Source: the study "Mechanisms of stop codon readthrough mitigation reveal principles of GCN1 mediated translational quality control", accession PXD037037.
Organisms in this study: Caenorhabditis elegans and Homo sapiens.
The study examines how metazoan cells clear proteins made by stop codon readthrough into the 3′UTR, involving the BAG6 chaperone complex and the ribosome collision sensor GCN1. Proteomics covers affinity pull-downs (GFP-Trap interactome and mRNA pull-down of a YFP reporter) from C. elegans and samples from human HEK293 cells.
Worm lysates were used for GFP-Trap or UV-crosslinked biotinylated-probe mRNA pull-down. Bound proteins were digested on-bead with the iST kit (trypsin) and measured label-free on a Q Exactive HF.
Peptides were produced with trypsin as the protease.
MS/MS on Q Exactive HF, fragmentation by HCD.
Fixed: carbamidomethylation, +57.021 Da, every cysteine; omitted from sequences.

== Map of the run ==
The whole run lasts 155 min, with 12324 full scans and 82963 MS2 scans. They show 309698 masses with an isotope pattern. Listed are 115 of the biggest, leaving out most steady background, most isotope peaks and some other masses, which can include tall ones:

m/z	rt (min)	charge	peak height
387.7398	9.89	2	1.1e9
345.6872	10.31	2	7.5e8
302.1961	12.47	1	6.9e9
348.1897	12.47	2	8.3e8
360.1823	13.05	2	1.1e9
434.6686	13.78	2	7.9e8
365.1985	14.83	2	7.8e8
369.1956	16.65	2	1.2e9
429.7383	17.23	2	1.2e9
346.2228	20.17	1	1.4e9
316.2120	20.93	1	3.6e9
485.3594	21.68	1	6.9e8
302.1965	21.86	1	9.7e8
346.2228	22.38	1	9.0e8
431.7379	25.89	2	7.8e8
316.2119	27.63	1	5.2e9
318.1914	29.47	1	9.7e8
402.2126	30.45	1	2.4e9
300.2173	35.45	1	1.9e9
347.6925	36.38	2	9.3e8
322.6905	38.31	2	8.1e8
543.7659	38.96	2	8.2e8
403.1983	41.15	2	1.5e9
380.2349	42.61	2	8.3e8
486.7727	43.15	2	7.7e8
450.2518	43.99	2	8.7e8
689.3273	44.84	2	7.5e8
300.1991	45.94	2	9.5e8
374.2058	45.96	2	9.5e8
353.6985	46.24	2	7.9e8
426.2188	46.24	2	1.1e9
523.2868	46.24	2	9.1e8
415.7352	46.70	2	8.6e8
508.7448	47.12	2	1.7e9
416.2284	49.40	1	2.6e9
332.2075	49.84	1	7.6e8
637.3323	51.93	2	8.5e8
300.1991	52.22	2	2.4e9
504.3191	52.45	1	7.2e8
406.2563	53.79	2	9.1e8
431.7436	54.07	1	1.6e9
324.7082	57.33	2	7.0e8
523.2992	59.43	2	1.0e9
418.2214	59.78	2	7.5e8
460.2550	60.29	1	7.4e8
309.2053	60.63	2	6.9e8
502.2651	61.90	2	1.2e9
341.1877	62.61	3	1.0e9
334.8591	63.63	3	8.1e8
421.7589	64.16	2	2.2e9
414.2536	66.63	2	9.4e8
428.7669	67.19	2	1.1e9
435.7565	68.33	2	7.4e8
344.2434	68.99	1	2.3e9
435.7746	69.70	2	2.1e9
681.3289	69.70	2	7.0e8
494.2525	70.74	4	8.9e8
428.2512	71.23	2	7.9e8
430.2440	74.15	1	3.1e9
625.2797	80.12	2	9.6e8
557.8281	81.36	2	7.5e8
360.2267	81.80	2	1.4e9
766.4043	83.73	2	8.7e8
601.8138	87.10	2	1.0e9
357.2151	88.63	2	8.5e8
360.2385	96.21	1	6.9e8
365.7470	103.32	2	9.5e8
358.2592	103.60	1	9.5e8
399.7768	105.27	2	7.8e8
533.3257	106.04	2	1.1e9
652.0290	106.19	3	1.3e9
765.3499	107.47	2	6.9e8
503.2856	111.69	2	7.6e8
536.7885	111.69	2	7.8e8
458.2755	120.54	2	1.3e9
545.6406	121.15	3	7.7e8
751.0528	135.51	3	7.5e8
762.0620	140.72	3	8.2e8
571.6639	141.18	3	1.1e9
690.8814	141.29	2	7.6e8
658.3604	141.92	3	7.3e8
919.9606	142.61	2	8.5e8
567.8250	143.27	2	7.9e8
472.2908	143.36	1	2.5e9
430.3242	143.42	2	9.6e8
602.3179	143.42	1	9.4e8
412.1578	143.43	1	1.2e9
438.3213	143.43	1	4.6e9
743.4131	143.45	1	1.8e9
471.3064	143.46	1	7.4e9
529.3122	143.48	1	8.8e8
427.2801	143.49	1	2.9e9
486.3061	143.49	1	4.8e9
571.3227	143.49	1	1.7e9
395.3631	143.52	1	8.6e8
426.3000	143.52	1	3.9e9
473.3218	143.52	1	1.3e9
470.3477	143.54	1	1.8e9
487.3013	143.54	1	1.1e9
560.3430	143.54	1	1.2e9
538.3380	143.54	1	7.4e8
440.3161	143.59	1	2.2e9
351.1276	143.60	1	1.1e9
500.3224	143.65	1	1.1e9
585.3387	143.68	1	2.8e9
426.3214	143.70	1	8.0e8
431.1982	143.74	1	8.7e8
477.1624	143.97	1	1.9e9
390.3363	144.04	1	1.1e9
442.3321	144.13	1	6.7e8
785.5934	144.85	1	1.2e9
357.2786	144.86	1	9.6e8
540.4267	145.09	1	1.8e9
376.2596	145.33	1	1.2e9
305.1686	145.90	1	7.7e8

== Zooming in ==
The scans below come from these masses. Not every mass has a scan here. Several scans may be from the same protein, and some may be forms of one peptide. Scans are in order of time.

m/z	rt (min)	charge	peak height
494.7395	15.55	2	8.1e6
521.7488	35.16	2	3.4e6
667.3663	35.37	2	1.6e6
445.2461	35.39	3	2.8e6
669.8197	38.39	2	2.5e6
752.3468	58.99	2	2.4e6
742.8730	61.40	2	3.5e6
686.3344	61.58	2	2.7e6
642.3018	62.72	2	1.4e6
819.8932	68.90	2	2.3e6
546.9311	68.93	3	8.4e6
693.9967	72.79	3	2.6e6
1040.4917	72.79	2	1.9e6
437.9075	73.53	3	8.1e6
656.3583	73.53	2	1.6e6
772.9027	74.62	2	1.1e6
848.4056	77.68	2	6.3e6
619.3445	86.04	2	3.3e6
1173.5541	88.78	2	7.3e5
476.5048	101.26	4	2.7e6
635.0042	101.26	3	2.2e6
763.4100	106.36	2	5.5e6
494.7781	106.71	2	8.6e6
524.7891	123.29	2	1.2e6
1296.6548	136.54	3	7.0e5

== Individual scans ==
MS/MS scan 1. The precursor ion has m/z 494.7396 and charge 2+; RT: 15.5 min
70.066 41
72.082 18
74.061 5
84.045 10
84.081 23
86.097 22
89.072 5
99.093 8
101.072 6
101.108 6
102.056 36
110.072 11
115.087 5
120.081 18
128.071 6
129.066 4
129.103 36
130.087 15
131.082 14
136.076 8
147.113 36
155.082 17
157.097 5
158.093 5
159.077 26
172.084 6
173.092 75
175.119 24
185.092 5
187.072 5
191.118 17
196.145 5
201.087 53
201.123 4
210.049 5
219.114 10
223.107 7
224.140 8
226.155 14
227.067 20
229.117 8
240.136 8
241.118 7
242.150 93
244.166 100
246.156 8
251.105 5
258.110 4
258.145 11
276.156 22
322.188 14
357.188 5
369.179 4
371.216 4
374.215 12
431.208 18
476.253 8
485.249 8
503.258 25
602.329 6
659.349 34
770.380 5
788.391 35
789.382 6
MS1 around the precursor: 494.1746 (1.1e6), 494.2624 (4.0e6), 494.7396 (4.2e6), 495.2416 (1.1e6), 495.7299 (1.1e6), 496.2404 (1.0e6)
Shortlist:
- AEEGVEQAR, 99%
Source protein: cysteine desulfurase (nfs-1, O61741)
Fragment matches:
- imm V, 72.082
- imm E-18, 84.045
- imm Q, 101.072
- imm E, 102.056
- y1-17, 158.093
- a2, 173.092
- y1, 175.119
- b2, 201.087
- y2, 246.156
- y3-17, 357.188
- y3, 374.215
- y4-18, 485.249
- y4, 503.258
- y5, 602.329
- y6, 659.349
- y7-18, 770.380
- y7, 788.391

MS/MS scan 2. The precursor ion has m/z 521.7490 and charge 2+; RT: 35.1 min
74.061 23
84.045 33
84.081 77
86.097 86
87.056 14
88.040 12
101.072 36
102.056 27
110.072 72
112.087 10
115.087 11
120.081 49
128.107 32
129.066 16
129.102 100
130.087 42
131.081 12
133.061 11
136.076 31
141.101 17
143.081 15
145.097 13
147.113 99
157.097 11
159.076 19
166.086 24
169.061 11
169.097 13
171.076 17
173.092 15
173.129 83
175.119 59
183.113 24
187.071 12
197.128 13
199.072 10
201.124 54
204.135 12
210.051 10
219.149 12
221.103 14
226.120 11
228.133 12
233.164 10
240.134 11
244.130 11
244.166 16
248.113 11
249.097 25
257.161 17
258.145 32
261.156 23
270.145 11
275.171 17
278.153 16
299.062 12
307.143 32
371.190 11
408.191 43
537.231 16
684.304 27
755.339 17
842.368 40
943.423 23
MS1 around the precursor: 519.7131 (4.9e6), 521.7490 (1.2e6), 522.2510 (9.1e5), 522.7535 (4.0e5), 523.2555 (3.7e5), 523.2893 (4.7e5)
Shortlist:
- VTSAFETCK, 99%
Source protein: Secreted protein (CELE_F59B1.2, O61880)
Fragment matches:
- imm T, 74.061
- imm E-18, 84.045
- imm K-17, 84.081
- imm E, 102.056
- imm F, 120.081
- y1-18, 129.102
- y1-17, 130.087
- y1, 147.113
- a2, 173.129
- b2-18, 183.113
- b2, 201.124
- b3-18, 270.145
- y2, 307.143
- y3, 408.191
- y4, 537.231
- y5, 684.304
- y6, 755.339
- y7, 842.368
- y8, 943.423

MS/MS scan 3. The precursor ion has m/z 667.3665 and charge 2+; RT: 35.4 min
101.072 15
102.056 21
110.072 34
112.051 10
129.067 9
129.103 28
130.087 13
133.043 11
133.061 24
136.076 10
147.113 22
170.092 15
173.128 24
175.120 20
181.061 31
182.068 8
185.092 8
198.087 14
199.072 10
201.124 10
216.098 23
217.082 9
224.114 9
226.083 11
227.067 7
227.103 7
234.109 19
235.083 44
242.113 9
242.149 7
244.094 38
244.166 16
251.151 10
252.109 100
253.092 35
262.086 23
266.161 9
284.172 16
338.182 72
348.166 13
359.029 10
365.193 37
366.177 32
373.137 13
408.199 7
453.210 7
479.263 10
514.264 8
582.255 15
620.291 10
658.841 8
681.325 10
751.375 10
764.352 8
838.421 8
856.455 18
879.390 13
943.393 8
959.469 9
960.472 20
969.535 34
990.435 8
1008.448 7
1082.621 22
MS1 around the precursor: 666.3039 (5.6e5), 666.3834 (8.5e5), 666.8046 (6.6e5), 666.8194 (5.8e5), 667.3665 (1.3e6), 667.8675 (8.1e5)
Shortlist:
- NHIITLQTEHK, 99%
Source protein: cysteine desulfurase (nfs-1, O61741)
Fragment matches:
- imm Q, 101.072
- imm E, 102.056
- imm H, 110.072
- y1-18, 129.103
- y1-17, 130.087
- y1, 147.113
- a2, 224.114
- b2-17, 235.083
- b2, 252.109
- y2-18, 266.161
- y2, 284.172
- b3-17, 348.166
- b3, 365.193
- y4, 514.264
- y7, 856.455
- y8, 969.535
- y9, 1082.621

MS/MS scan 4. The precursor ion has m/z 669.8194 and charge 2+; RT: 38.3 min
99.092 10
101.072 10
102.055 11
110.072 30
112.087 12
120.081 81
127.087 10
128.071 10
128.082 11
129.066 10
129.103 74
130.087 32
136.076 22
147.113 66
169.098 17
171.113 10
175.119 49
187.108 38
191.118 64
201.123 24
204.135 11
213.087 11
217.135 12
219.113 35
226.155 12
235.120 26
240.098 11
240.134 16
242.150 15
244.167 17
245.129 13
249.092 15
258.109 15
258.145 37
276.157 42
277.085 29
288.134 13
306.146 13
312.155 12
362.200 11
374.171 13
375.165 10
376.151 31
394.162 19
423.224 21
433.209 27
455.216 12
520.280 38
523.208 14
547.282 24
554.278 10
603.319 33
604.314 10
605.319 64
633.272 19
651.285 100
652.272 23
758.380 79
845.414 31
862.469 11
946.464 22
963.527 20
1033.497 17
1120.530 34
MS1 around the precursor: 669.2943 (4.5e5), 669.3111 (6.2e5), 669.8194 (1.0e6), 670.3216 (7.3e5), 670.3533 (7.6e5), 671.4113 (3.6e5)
Shortlist:
- AFSSTSPNPTSSR, 99%
Source protein: Geranylgeranyl transferase type-2 subunit alpha (CELE_M57.2, Q9TYY0)
Fragment matches:
- imm R-17, 112.087
- imm F, 120.081
- y1, 175.119
- a2, 191.118
- b2, 219.113
- y2-17, 245.129
- b3-18, 288.134
- b3, 306.146
- b4-18, 375.165
- y4-17, 433.209
- y5, 547.282
- y7, 758.380
- y8, 845.414
- y9, 946.464
- y10, 1033.497
- y11, 1120.530

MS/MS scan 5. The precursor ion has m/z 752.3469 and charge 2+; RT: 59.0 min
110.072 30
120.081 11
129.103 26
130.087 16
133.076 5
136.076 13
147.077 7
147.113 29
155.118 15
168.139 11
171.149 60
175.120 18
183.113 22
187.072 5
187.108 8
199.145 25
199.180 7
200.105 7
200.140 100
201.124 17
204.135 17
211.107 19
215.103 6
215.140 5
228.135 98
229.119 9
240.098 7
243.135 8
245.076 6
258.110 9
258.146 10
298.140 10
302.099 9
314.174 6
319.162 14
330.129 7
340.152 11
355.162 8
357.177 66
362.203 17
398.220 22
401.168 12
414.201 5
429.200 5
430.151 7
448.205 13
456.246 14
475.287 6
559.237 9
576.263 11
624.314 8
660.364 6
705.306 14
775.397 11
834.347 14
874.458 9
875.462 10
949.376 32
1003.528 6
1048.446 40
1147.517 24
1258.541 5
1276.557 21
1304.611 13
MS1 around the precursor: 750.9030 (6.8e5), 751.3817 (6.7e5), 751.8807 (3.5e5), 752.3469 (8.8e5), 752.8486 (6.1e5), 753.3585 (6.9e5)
Shortlist:
- NLEVVDEEQEDGK, 99%
Source protein: K+/Cl-Cotransporter (kcc-2, H2KZC3)
Fragment matches:
- y1-18, 129.103
- y1-17, 130.087
- y1, 147.113
- int. VV-28, 171.149
- y2-17, 187.108
- int. VV, 199.145
- a2, 200.140
- int. EV-28, 201.124
- y2, 204.135
- b2-17, 211.107
- int. VD, 215.103
- int. LE-28, 215.140
- b2, 228.135
- int. EV, 229.119
- int. EQ-18, 240.098
- int. LE, 243.135
- int. DE, 245.076
- int. EQ, 258.110
- int. EDG, 302.099
- int. VVD, 314.174
- y3, 319.162
- b3-17, 340.152
- b3, 357.177
- y4, 448.205
- b4, 456.246
- y5-17, 559.237
- y5, 576.263
- y6, 705.306
- y7, 834.347
- y8, 949.376
- y9, 1048.446
- y10, 1147.517
- y11-18, 1258.541
- y11, 1276.557

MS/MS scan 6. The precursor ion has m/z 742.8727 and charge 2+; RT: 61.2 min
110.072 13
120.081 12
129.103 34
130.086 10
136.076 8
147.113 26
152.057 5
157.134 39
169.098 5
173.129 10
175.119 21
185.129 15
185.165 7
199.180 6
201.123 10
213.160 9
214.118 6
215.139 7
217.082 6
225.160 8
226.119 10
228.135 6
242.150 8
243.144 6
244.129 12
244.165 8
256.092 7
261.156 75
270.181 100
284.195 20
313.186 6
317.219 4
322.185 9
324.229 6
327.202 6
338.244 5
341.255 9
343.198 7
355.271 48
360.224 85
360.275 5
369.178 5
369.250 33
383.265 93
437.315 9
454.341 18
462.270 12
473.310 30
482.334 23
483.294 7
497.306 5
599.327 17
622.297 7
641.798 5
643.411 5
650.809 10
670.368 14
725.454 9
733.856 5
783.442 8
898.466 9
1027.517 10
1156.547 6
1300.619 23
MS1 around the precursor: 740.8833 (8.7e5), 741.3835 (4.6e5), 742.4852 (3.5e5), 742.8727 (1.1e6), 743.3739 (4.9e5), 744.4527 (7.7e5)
Shortlist:
- AIGSEEDLAHSSIR, 70%
- AIGTDEDLAHSSIR, 30%
Source protein: cysteine desulfurase (nfs-1, O61741), if the peptide is right
Fragment matches, taking the likeliest candidate:
- imm H, 110.072
- a2, 157.134
- y1, 175.119
- b2, 185.129
- b3, 242.150
- int. LAH, 322.185
- y4, 462.270
- y5, 599.327
- y11^2, 622.297
- y12-18^2, 641.798
- y12^2, 650.809
- y6, 670.368
- p-18^2, 733.856
- y7, 783.442
- y8, 898.466
- y9, 1027.517
- y10, 1156.547
- y12, 1300.619

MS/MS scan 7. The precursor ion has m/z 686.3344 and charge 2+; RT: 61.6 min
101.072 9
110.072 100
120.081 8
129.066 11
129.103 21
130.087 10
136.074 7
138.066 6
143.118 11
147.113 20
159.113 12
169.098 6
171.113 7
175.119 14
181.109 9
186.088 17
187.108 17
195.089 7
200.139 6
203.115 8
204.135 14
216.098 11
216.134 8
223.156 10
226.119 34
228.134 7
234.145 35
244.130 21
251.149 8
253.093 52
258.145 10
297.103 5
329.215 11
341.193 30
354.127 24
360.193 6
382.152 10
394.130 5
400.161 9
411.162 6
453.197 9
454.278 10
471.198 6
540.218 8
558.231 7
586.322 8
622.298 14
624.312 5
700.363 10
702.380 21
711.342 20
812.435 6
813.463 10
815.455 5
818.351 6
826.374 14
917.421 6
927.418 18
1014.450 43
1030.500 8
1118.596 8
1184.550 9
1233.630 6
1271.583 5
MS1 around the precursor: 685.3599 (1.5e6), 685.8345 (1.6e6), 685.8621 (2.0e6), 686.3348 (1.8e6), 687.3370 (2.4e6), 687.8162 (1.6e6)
Shortlist: no peptide assigned
Seems to contain ions of: HDFASPYVLHGK, 2+, precursor 685.85. Ions: y1 147.113, y2 204.135, b2 253.093, y3 341.193, b3 400.161, y4 454.278, b4 471.198, b5 558.231, y7 813.463, b7 818.351, b8 917.421, b9 1030.500, y10 1118.596, y11 1233.630

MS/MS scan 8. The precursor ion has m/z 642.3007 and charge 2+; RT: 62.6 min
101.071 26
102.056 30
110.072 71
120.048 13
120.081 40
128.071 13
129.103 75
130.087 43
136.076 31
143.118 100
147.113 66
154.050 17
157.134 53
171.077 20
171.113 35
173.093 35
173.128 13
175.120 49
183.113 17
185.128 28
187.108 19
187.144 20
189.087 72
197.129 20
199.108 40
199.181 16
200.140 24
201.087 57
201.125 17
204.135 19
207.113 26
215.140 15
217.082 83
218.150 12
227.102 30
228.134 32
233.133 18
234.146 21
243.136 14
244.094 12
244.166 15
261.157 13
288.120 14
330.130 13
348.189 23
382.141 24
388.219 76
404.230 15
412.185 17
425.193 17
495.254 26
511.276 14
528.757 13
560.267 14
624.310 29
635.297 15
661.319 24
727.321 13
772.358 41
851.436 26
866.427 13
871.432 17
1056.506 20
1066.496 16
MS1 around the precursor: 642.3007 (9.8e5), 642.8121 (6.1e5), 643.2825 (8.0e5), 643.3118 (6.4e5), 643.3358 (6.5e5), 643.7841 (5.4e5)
Shortlist:
- SEAEELEFSNK isolated at M+1, 90%
Source protein: Geranylgeranyl transferase type-2 subunit alpha (CELE_M57.2, Q9TYY0)
Fragment matches:
- imm E, 102.056
- imm F, 120.081
- y1-18, 129.103
- y1-17, 130.087
- y1, 147.113
- a2, 189.087
- b2, 217.082
- y2, 261.157
- b3, 288.120
- int. EAE, 330.130
- y3, 348.189
- y4, 495.254
- y7, 866.427
- y9, 1066.496

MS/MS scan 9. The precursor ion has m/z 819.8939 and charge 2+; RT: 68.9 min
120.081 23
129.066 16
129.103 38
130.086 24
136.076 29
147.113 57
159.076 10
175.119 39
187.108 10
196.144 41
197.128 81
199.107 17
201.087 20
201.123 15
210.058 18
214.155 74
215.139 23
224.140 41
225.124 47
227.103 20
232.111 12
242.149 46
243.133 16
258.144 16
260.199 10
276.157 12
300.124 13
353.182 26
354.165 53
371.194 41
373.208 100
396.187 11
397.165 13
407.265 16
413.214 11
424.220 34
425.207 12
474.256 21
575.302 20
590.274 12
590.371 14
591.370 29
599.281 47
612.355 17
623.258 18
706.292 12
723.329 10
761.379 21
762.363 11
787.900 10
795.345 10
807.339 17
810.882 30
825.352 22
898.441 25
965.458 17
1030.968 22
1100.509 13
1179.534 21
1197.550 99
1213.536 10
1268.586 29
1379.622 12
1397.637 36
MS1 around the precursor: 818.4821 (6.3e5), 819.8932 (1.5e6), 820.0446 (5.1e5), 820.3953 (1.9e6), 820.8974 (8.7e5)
Shortlist:
- QLEAPSDHWTTPEK, 99%
Source protein: Eukaryotic translation initiation factor 3 subunit B (eif-3.B, Q9XWI6)
Fragment matches:
- y1-18, 129.103
- y1-17, 130.086
- y1, 147.113
- int. TP, 199.107
- int. EA, 201.087
- a2, 214.155
- int. LE-28, 215.139
- b2-18, 224.140
- b2-17, 225.124
- int. PE, 227.103
- b2, 242.149
- int. LE, 243.133
- y2-18, 258.144
- y2, 276.157
- b3-18, 353.182
- b3-17, 354.165
- b3, 371.194
- y3, 373.208
- b4-18, 424.220
- b4-17, 425.207
- y4, 474.256
- y5, 575.302
- y10-18^2, 590.274
- y10^2, 599.281
- int. PSDHW, 623.258
- b7-18, 723.329
- y6, 761.379
- p-18^2, 810.882
- y7, 898.441
- y9, 1100.509
- y10-18, 1179.534
- y10, 1197.550
- y11, 1268.586
- y12-18, 1379.622
- y12, 1397.637

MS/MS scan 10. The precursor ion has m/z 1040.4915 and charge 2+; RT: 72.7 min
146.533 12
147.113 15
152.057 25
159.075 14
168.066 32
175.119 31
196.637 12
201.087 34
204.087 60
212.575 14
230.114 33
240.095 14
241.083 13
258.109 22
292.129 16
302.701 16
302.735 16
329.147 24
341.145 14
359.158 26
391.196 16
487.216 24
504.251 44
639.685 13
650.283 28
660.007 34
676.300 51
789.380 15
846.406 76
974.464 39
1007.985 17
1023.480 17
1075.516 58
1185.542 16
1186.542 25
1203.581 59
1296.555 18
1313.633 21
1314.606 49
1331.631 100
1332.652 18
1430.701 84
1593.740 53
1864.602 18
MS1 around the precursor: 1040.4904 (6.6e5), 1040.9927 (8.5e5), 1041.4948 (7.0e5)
Shortlist:
- SAAEQYVQQTQGLGDNSGAR, 99%
Source protein: PDZ and LIM domain protein Zasp (alp-1, G5EFL5)
Fragment matches:
- b2, 159.075
- y1, 175.119
- int. AE, 201.087
- b3, 230.114
- int. EQ, 258.109
- int. QY, 292.129
- int. AEQ, 329.147
- b4-18, 341.145
- b4, 359.158
- int. QYV, 391.196
- b5, 487.216
- y5, 504.251
- b6, 650.283
- y7, 676.300
- y8, 789.380
- y9, 846.406
- y10, 974.464
- y11, 1075.516
- y12-18, 1185.542
- y12-17, 1186.542
- y12, 1203.581
- y13-18, 1313.633
- y13-17, 1314.606
- y13, 1331.631
- y14, 1430.701
- y15, 1593.740

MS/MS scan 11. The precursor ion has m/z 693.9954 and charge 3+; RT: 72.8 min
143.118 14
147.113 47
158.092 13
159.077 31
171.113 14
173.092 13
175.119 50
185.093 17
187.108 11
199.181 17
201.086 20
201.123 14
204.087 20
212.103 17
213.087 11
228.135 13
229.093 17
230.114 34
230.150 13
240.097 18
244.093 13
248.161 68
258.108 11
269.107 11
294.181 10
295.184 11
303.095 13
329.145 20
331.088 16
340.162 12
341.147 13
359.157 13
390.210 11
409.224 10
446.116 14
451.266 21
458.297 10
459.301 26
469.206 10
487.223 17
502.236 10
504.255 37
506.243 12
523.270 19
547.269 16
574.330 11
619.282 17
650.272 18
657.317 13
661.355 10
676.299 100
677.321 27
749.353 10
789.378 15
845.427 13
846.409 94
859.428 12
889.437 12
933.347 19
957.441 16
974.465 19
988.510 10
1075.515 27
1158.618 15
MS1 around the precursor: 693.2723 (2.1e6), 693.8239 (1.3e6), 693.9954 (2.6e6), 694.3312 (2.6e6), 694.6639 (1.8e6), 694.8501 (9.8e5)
Same neutral mass as scan 10, at another charge and at about the same time. Recurring here: scan 10's b6, y1, y5, y7, y8, y9, y10 and y11.
Shortlist:
- SAAEQYVQQTQGLGDNSGAR, 99%
Source protein: PDZ and LIM domain protein Zasp (alp-1, G5EFL5)
Fragment matches:
- int. GL-28, 143.118
- y1-17, 158.092
- b2, 159.077
- int. GL, 171.113
- int. AE-28, 173.092
- y1, 175.119
- int. AE, 201.086
- b3-18, 212.103
- int. VQ, 228.135
- b3, 230.114
- int. EQ-18, 240.097
- int. EQ, 258.108
- int. AEQ, 329.145
- b4-18, 341.147
- b4, 359.157
- y4, 390.210
- b5-18, 469.206
- b5, 487.223
- y5, 504.255
- y6, 619.282
- b6, 650.272
- y13-18^2, 657.317
- y7, 676.299
- b7, 749.353
- y8, 789.378
- y9, 846.409
- y10-17, 957.441
- y10, 974.465
- y11, 1075.515

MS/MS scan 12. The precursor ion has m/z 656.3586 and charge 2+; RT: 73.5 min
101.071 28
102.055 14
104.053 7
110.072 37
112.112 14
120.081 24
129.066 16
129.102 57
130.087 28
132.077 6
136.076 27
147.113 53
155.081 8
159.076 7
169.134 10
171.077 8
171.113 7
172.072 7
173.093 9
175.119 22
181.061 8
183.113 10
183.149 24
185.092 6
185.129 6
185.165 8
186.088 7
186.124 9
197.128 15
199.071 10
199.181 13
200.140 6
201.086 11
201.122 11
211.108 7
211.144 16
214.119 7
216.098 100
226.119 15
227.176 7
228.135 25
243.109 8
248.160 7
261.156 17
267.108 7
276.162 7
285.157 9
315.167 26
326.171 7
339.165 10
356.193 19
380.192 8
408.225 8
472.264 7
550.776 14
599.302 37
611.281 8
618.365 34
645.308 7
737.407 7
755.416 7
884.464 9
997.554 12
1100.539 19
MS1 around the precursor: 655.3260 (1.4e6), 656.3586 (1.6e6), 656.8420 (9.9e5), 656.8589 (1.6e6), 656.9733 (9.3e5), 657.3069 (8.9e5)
Shortlist:
- TNVIEHPLFNK, 99%
Source protein: Eukaryotic translation initiation factor 3 subunit B (eif-3.B, Q9XWI6)
Fragment matches:
- imm E, 102.055
- imm H, 110.072
- imm F, 120.081
- y1-18, 129.102
- y1-17, 130.087
- y1, 147.113
- b2-17, 199.071
- b2, 216.098
- y2, 261.156
- b3, 315.167
- b6-17^2, 339.165
- int. IEH, 380.192
- y3, 408.225
- y5, 618.365
- y6, 755.416
- y7, 884.464
- y8, 997.554

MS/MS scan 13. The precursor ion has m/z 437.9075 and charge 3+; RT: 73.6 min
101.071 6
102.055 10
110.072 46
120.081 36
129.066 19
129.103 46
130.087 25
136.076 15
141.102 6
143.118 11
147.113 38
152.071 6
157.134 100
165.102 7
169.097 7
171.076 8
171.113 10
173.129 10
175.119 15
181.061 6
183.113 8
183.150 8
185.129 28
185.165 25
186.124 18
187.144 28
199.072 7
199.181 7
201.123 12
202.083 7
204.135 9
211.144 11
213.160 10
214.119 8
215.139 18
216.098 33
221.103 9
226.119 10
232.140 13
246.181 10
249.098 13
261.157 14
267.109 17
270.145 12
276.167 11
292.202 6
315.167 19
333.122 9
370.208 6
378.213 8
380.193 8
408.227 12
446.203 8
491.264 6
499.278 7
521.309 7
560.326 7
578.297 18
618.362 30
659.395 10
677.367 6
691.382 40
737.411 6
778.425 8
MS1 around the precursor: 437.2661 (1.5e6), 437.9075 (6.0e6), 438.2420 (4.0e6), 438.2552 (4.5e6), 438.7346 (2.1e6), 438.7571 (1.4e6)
Same neutral mass as scan 12, at another charge and at about the same time. The peaks in common include scan 12's b2, b3, y1, y2, y3 and y5.
Shortlist:
- TNVIEHPLFNK, 99%
Source protein: Eukaryotic translation initiation factor 3 subunit B (eif-3.B, Q9XWI6)
Fragment matches:
- imm E, 102.055
- imm H, 110.072
- imm F, 120.081
- y1-18, 129.103
- y1-17, 130.087
- y1, 147.113
- b2-17, 199.072
- b2, 216.098
- y2, 261.157
- b3, 315.167
- y6^2, 378.213
- int. IEH, 380.193
- y3, 408.227
- y8^2, 499.278
- y4, 521.309
- y5, 618.362

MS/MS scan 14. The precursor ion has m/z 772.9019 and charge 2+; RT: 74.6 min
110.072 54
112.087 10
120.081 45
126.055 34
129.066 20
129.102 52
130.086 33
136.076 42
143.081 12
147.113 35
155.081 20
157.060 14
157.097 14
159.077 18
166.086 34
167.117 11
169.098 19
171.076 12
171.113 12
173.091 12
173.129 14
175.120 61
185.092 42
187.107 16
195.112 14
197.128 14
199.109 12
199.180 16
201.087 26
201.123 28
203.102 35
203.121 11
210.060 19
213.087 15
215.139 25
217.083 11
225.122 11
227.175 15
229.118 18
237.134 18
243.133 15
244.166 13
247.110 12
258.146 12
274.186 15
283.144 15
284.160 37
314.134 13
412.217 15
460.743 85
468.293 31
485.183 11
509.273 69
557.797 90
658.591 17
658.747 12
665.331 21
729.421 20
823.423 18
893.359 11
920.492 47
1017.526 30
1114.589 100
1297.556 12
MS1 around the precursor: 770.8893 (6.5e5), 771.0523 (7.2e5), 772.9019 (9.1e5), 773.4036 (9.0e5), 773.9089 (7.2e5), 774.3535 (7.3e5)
Shortlist:
- TTVEPPPPEEPPVR, 99%
Source protein: Serine/threonine-protein kinase max-2 (max-2, G5EGQ3)
Fragment matches:
- imm R-17, 112.087
- int. PP-28, 167.117
- int. TV-28, 173.129
- y1, 175.120
- b2-18, 185.092
- int. PP, 195.112
- int. PV, 197.128
- int. TV, 201.123
- b2, 203.102
- int. VE, 229.118
- y2, 274.186
- b3-18, 284.160
- y7^2, 412.217
- y8^2, 460.743
- y4, 468.293
- y9^2, 509.273
- y10^2, 557.797
- y7, 823.423
- y8, 920.492
- y9, 1017.526
- y10, 1114.589

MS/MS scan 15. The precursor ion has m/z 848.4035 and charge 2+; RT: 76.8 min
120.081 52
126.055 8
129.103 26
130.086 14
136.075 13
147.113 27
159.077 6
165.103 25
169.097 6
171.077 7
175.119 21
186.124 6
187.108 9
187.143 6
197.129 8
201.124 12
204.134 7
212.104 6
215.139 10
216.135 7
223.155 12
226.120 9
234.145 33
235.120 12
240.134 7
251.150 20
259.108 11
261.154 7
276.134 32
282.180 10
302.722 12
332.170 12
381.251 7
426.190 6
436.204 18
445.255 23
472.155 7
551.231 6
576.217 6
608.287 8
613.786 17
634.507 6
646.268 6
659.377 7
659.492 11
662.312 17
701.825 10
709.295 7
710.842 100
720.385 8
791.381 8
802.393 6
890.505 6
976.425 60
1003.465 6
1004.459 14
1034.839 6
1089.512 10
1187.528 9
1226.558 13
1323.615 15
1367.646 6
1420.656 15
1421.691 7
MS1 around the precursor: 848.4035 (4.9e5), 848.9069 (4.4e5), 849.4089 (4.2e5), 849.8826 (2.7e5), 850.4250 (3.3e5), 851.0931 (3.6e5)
Shortlist:
- FQPPHLPQEADSDSK, 99%
Source protein: Band 7 domain-containing protein (sto-1, G8JY63)
Fragment matches:
- imm F, 120.081
- y1-18, 129.103
- y1-17, 130.086
- y1, 147.113
- y2-18, 216.135
- int. HL-28, 223.155
- int. QP, 226.120
- y2, 234.145
- int. PH, 235.120
- int. HL, 251.150
- b2-17, 259.108
- b2, 276.134
- int. PPH, 332.170
- y4, 436.204
- int. PPHL, 445.255
- y5, 551.231
- y11^2, 613.786
- y12^2, 662.312
- y13-18^2, 701.825
- y13^2, 710.842
- b6, 720.385
- y9, 976.425
- y10, 1089.512
- y11, 1226.558
- y12, 1323.615
- y13, 1420.656

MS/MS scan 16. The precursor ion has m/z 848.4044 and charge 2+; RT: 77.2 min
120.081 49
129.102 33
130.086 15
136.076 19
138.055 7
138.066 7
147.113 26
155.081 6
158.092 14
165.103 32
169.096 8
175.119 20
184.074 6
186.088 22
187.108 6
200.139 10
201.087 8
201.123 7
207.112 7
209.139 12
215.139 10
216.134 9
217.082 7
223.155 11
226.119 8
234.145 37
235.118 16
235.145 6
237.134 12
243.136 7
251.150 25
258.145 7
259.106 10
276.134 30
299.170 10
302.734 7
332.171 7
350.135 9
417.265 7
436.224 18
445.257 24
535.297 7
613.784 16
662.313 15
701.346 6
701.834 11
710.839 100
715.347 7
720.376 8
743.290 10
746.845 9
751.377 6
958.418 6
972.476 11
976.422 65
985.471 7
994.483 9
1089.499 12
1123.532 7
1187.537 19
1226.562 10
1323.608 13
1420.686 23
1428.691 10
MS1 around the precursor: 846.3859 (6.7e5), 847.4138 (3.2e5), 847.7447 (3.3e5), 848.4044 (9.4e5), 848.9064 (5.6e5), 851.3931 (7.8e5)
The same precursor as scan 15 and at about the same time. Shared peaks include that scan's y9, y10, y11, y11^2, y12, y12^2, y13 and y13^2.
Shortlist:
- FQPPHLPQEADSDSK, 99%
Source protein: Band 7 domain-containing protein (sto-1, G8JY63)
Fragment matches:
- imm F, 120.081
- y1-18, 129.102
- y1-17, 130.086
- y1, 147.113
- int. EA, 201.087
- y2-18, 216.134
- int. HL-28, 223.155
- int. QP, 226.119
- y2, 234.145
- int. PH, 235.118
- int. HL, 251.150
- b2-17, 259.106
- b2, 276.134
- int. PPH, 332.171
- int. PPHL, 445.257
- y11^2, 613.784
- y12^2, 662.313
- y13-18^2, 701.834
- y13^2, 710.839
- b6, 720.376
- y9-18, 958.418
- y9, 976.422
- y10, 1089.499
- y11, 1226.562
- y12, 1323.608
- y13, 1420.686

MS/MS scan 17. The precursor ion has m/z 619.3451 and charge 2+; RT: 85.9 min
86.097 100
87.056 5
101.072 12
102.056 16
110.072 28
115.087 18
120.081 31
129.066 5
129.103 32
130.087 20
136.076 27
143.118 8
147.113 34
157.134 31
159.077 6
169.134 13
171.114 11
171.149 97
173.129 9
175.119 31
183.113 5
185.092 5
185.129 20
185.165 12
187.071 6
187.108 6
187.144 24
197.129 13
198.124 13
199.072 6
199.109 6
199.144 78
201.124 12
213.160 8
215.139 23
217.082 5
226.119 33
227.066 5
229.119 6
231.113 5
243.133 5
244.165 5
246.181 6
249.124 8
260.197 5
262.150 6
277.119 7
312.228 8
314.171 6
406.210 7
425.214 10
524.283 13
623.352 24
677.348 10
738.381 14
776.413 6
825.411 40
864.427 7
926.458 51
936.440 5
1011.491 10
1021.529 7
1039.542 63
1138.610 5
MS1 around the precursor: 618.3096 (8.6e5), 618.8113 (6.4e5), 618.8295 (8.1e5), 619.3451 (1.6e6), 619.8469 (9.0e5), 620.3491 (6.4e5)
Shortlist:
- VVLTSDVVYSR, 99%
Source protein: CID domain-containing protein (cids-2, A5Z2V1)
Fragment matches:
- imm L/I, 86.097
- imm Y, 136.076
- a2, 171.149
- y1, 175.119
- int. VL-28, 185.165
- int. LT-28, 187.144
- int. LT-18, 197.129
- b2, 199.144
- int. VL, 213.160
- int. LT, 215.139
- y2, 262.150
- b3, 312.228
- int. DVV, 314.171
- y3, 425.214
- y4, 524.283
- y5, 623.352
- y6, 738.381
- y7, 825.411
- y8, 926.458
- y9-18, 1021.529
- y9, 1039.542
- y10, 1138.610

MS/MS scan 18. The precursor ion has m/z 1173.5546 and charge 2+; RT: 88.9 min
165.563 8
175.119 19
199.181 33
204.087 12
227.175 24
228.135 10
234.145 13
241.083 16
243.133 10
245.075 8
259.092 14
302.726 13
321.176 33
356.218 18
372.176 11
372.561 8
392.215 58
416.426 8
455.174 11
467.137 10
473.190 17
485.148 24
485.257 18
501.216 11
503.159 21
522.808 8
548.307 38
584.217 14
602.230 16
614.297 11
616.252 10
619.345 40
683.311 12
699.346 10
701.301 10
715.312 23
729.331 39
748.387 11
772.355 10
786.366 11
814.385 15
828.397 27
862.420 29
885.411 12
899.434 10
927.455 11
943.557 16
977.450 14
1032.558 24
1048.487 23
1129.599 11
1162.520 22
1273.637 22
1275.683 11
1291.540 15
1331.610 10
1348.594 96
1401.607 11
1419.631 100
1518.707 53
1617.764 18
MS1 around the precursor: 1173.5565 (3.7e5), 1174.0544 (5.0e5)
Shortlist:
- LIEEEDVVAGENADNEAGVASSK, 99%
Source protein: Small-subunit processome Utp12 domain-containing protein (CELE_F13H8.2, Q19433)
Fragment matches:
- a2, 199.181
- b2, 227.175
- int. VAG, 228.135
- y2, 234.145
- int. EE-18, 241.083
- int. IE, 243.133
- int. ED, 245.075
- int. EE, 259.092
- y3, 321.176
- b3, 356.218
- int. IEE, 372.176
- y4, 392.215
- int. EEDV, 473.190
- b4, 485.257
- int. IEEE, 501.216
- int. EEED, 503.159
- y6, 548.307
- b5, 614.297
- y7, 619.345
- b6, 729.331
- y8, 748.387
- b7, 828.397
- y9, 862.420
- b8, 927.455
- y10, 977.450
- y11, 1048.487
- y12, 1162.520
- y14, 1348.594
- y15-18, 1401.607
- y15, 1419.631
- y16, 1518.707
- y17, 1617.764

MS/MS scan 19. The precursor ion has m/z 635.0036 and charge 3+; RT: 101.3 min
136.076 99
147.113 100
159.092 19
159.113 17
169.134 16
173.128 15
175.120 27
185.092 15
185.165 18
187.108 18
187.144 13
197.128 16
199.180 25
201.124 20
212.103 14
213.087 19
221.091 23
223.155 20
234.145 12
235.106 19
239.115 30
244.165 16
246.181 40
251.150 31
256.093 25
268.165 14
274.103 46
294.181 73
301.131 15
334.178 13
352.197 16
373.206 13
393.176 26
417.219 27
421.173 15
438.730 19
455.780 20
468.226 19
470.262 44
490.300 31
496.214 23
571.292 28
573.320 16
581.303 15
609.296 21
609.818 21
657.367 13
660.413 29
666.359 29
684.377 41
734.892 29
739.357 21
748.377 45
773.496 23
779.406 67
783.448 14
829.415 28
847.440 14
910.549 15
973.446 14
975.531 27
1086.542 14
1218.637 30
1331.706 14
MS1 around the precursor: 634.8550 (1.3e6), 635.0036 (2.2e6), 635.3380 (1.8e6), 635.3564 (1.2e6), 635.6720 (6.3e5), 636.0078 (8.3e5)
Shortlist:
- YGLTHLSSGDLLRDEVK, 90%
Source protein: Adenylate kinase isoenzyme 1 (F38B2.4, Q20140)
Fragment matches:
- imm Y, 136.076
- y1, 147.113
- b2, 221.091
- y2, 246.181
- b3, 334.178
- int. LTH, 352.197
- b4-18, 417.219
- y11^2, 609.818
- y12-18^2, 657.367
- y12^2, 666.359
- y13^2, 734.892
- b15^2, 829.415
- y11, 1218.637
- y12, 1331.706

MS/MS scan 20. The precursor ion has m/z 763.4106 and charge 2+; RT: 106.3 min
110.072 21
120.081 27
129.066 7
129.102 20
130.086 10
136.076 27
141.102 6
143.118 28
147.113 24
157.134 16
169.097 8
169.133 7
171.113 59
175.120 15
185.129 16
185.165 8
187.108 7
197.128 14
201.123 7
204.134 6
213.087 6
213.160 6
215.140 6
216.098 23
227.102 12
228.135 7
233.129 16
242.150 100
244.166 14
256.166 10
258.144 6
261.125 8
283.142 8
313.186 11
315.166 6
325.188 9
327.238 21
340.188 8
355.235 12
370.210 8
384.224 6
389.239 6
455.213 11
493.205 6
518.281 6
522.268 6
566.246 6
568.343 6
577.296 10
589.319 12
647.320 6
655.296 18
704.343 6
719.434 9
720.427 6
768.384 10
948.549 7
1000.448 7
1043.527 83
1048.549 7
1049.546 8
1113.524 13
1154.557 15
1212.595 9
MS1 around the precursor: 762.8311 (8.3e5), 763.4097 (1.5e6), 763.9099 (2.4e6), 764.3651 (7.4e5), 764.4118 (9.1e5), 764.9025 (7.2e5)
Shortlist:
- VAALQPELDAEIEK, 99%
Source protein: DyNactin Complex component (dnc-3, Q965K5)
Fragment matches:
- y1-18, 129.102
- y1-17, 130.086
- a2, 143.118
- y1, 147.113
- int. AL-28, 157.134
- b2, 171.113
- int. AL, 185.129
- int. PE, 227.102
- b3, 242.150
- int. AAL, 256.166
- y2-18, 258.144
- int. ALQ, 313.186
- a4, 327.238
- int. PEL, 340.188
- b4, 355.235
- int. AALQ, 384.224
- y3, 389.239
- int. PELD, 455.213
- y4, 518.281
- y9^2, 522.268
- y10-18^2, 577.296
- y5, 589.319
- int. PELDAE, 655.296
- y6, 704.343
- y9, 1043.527
- y10-17, 1154.557

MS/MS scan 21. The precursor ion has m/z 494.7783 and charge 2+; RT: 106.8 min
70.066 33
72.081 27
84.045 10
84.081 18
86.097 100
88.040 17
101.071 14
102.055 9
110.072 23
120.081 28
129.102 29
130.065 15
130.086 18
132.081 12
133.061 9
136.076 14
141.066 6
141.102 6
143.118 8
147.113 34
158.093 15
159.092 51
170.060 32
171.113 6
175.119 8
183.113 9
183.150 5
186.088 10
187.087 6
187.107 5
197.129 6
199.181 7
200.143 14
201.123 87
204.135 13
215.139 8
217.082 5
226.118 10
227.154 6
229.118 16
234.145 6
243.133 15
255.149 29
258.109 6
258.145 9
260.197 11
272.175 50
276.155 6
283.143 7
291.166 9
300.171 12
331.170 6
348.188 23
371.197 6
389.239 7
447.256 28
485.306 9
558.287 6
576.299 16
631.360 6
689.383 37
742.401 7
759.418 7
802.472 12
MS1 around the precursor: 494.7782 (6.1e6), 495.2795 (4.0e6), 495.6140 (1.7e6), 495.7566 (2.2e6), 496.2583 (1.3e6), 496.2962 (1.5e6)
Shortlist:
- WLLEVGSGK, 99%
Source protein: Geranylgeranyl transferase type-2 subunit alpha (CELE_M57.2, Q9TYY0)
Fragment matches:
- imm V, 72.081
- imm E-18, 84.045
- imm K-17, 84.081
- imm L/I, 86.097
- imm E, 102.055
- y1-18, 129.102
- y1-17, 130.086
- y1, 147.113
- imm W, 159.092
- y2-17, 187.107
- int. EV-28, 201.123
- y2, 204.135
- int. LE-28, 215.139
- int. EV, 229.118
- int. LE, 243.133
- a2, 272.175
- y3, 291.166
- b2, 300.171
- y4, 348.188
- y5, 447.256
- y6-18, 558.287
- y6, 576.299
- y7, 689.383
- y8, 802.472

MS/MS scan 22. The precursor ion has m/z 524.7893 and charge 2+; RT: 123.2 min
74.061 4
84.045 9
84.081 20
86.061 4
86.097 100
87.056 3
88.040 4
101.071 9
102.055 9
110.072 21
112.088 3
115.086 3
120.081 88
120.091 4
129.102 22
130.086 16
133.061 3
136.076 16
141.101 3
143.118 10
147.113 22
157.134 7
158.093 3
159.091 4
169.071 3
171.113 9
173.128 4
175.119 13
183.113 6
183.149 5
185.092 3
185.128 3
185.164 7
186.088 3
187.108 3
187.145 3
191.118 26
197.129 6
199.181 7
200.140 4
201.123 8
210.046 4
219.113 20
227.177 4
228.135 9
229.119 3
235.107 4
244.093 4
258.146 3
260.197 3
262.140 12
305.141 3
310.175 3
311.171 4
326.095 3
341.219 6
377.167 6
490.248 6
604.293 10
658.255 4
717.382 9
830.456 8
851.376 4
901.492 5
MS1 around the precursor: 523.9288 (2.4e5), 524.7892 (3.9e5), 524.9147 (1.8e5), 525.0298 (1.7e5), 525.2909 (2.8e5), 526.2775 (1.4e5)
Shortlist:
- FALLNLDDK, 99%
Source protein: K+/Cl-Cotransporter (kcc-2, H2KZC3)
Fragment matches:
- imm K-17, 84.081
- imm L/I, 86.097
- imm N, 87.056
- imm D, 88.040
- imm F, 120.081
- y1-18, 129.102
- y1-17, 130.086
- y1, 147.113
- int. AL-28, 157.134
- int. AL, 185.128
- a2, 191.118
- int. LL-28, 199.181
- int. LN-28, 200.140
- int. LD-28, 201.123
- b2, 219.113
- int. LL, 227.177
- int. LN, 228.135
- int. LD, 229.119
- y2, 262.140
- int. LLN, 341.219
- y3, 377.167
- y4, 490.248
- y5, 604.293
- y6, 717.382
- y7, 830.456
- y8, 901.492

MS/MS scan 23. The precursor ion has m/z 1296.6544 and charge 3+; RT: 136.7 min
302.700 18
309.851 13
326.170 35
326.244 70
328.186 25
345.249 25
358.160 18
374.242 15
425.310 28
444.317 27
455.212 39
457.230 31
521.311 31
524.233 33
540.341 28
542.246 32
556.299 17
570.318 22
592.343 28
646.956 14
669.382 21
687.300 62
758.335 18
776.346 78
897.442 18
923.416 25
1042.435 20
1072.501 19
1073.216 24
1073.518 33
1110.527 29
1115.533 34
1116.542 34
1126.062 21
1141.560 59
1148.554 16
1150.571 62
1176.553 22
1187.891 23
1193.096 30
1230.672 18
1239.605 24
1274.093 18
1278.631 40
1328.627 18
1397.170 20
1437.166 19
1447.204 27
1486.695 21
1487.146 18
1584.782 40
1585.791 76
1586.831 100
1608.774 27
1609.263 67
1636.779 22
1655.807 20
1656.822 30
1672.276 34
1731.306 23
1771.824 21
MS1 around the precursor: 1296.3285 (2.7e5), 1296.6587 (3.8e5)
Shortlist:
- IVIVDEPEVVHEAAPEEVHHAPEEVEEAEEVVVVK isolated at M+3, 90%
Source protein: Secreted protein (CELE_F59B1.2, O61880)
Fragment matches:
- b3, 326.244
- y3, 345.249
- b4, 425.310
- y4, 444.317
- b5, 540.341
- b6, 669.382
- b11, 1230.672
- b24^2, 1328.627
- y14, 1584.782
- y14 isotope, 1585.791
- y29^2, 1608.774
- y29^2 isotope, 1609.263
- y15, 1655.807
- y15 isotope, 1656.822
- y32-17^2, 1771.824

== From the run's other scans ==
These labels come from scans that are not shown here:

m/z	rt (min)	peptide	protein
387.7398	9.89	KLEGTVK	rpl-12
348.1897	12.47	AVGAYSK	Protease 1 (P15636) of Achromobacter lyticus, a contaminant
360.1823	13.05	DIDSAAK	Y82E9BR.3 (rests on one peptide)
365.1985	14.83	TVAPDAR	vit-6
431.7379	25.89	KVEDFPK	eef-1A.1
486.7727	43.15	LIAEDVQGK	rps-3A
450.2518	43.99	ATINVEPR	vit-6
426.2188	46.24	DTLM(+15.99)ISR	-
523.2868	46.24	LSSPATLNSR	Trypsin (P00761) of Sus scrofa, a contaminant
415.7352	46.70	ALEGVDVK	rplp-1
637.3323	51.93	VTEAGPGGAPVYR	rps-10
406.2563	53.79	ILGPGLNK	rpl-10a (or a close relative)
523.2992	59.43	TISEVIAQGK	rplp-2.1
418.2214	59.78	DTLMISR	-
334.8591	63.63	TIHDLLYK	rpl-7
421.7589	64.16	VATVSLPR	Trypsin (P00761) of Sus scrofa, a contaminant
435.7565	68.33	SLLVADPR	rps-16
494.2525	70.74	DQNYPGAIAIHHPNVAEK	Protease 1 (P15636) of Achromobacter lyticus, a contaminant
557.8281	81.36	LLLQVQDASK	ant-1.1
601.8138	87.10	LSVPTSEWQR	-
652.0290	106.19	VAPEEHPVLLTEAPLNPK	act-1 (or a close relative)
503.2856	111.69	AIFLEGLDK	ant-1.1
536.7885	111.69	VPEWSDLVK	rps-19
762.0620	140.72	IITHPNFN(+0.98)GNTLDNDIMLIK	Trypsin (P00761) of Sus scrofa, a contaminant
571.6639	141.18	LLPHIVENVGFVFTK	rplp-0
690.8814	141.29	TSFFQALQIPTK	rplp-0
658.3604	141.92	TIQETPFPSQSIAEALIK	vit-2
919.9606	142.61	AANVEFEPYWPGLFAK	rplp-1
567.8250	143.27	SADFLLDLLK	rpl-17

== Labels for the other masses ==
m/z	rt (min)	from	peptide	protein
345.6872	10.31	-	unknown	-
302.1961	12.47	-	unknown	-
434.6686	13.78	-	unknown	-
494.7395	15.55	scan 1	AEEGVEQAR	nfs-1
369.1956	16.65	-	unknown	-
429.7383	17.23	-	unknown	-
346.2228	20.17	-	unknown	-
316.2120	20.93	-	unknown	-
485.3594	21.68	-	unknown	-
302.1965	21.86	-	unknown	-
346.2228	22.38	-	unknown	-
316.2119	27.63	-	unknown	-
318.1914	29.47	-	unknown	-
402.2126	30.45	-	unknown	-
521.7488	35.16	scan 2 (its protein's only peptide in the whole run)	VTSAFETCK	Secreted protein (O61880) (rests on one peptide)
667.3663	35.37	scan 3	NHIITLQTEHK	nfs-1
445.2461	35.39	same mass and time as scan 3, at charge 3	NHIITLQTEHK	nfs-1
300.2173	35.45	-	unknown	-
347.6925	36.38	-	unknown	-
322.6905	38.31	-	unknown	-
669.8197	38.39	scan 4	AFSSTSPNPTSSR	Geranylgeranyl transferase type-2 subunit alpha (Q9TYY0)
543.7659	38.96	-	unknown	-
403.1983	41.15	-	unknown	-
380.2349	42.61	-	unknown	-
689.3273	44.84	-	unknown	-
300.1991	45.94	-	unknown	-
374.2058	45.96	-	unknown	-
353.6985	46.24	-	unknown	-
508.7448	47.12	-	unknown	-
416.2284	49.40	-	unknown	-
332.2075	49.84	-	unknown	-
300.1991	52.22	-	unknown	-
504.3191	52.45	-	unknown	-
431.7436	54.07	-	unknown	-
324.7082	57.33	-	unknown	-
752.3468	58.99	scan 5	NLEVVDEEQEDGK	kcc-2
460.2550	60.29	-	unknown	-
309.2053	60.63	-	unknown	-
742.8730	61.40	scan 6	AIGSEEDLAHSSIR (uncertain)	nfs-1, if the peptide is right
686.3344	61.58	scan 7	unknown	-
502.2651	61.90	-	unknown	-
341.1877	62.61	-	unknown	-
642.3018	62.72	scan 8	SEAEELEFSNK isolated at M+1	Geranylgeranyl transferase type-2 subunit alpha (Q9TYY0)
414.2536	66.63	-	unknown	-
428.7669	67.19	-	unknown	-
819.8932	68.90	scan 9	QLEAPSDHWTTPEK	eif-3.B
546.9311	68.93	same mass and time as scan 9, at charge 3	QLEAPSDHWTTPEK	eif-3.B
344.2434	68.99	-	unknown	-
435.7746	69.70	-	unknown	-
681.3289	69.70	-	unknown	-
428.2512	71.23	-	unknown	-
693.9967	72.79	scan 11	SAAEQYVQQTQGLGDNSGAR	alp-1
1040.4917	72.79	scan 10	SAAEQYVQQTQGLGDNSGAR	alp-1
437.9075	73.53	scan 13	TNVIEHPLFNK	eif-3.B
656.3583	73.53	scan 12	TNVIEHPLFNK	eif-3.B
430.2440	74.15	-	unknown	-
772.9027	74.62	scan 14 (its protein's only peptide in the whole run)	TTVEPPPPEEPPVR	max-2 (rests on one peptide)
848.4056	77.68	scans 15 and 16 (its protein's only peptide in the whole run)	FQPPHLPQEADSDSK	sto-1 (rests on one peptide)
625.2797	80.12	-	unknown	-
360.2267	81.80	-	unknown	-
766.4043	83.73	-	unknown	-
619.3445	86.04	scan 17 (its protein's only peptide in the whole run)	VVLTSDVVYSR	cids-2 (rests on one peptide)
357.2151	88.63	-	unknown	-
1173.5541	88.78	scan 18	LIEEEDVVAGENADNEAGVASSK	Small-subunit processome Utp12 domain-containing protein (Q19433)
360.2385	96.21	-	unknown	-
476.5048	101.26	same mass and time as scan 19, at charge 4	YGLTHLSSGDLLRDEVK	F38B2.4
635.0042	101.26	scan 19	YGLTHLSSGDLLRDEVK	F38B2.4
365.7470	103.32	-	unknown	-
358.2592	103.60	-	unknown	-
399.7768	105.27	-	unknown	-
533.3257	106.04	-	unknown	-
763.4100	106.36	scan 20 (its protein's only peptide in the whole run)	VAALQPELDAEIEK	dnc-3 (rests on one peptide)
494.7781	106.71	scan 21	WLLEVGSGK	Geranylgeranyl transferase type-2 subunit alpha (Q9TYY0)
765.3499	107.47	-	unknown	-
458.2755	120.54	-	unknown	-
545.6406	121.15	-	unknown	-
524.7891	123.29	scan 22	FALLNLDDK	kcc-2
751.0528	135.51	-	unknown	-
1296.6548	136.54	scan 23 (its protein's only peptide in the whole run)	IVIVDEPEVVHEAAPEEVHHAPEEVEEAEEVVVVK isolated at M+3	Secreted protein (O61880) (rests on one peptide)
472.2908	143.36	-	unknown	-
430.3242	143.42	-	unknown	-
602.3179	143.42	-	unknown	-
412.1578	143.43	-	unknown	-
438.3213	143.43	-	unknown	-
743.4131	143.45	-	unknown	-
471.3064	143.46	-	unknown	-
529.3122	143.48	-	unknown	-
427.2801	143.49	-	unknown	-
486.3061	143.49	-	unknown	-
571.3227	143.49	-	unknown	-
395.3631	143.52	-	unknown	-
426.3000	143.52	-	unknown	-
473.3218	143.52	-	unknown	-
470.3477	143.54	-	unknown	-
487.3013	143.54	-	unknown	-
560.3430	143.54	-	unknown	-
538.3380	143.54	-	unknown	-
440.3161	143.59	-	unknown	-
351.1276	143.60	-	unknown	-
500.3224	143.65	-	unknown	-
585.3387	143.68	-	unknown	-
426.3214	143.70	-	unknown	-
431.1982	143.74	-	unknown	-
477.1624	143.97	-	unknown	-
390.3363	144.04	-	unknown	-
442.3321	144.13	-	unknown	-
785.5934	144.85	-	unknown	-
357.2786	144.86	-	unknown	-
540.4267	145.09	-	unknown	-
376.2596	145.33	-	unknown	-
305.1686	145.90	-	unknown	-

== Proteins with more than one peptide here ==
- Scans 1 and 3: 2 peptides of cysteine desulfurase (nfs-1, O61741). These scans cover residues 53-61 and 102-112 of its 412 residues. Scan 6 may belong here too.
- Scans 2 and 23: 2 peptides of Secreted protein (CELE_F59B1.2, O61880). These scans cover residues 48-82 and 99-107 of its 161 residues.
- Scans 4, 8 and 21: 3 peptides of Geranylgeranyl transferase type-2 subunit alpha (CELE_M57.2, Q9TYY0). These scans cover residues 175-185, 249-257 and 307-319 of its 580 residues.
- Scans 5 and 22: 2 peptides of K+/Cl-Cotransporter (kcc-2, H2KZC3). These scans cover residues 704-712 and 1003-1015 of its 1129 residues.
- Scans 9, 12 and 13: 2 peptides of Eukaryotic translation initiation factor 3 subunit B (eif-3.B, Q9XWI6). These scans cover residues 133-146 and 552-562 of its 725 residues.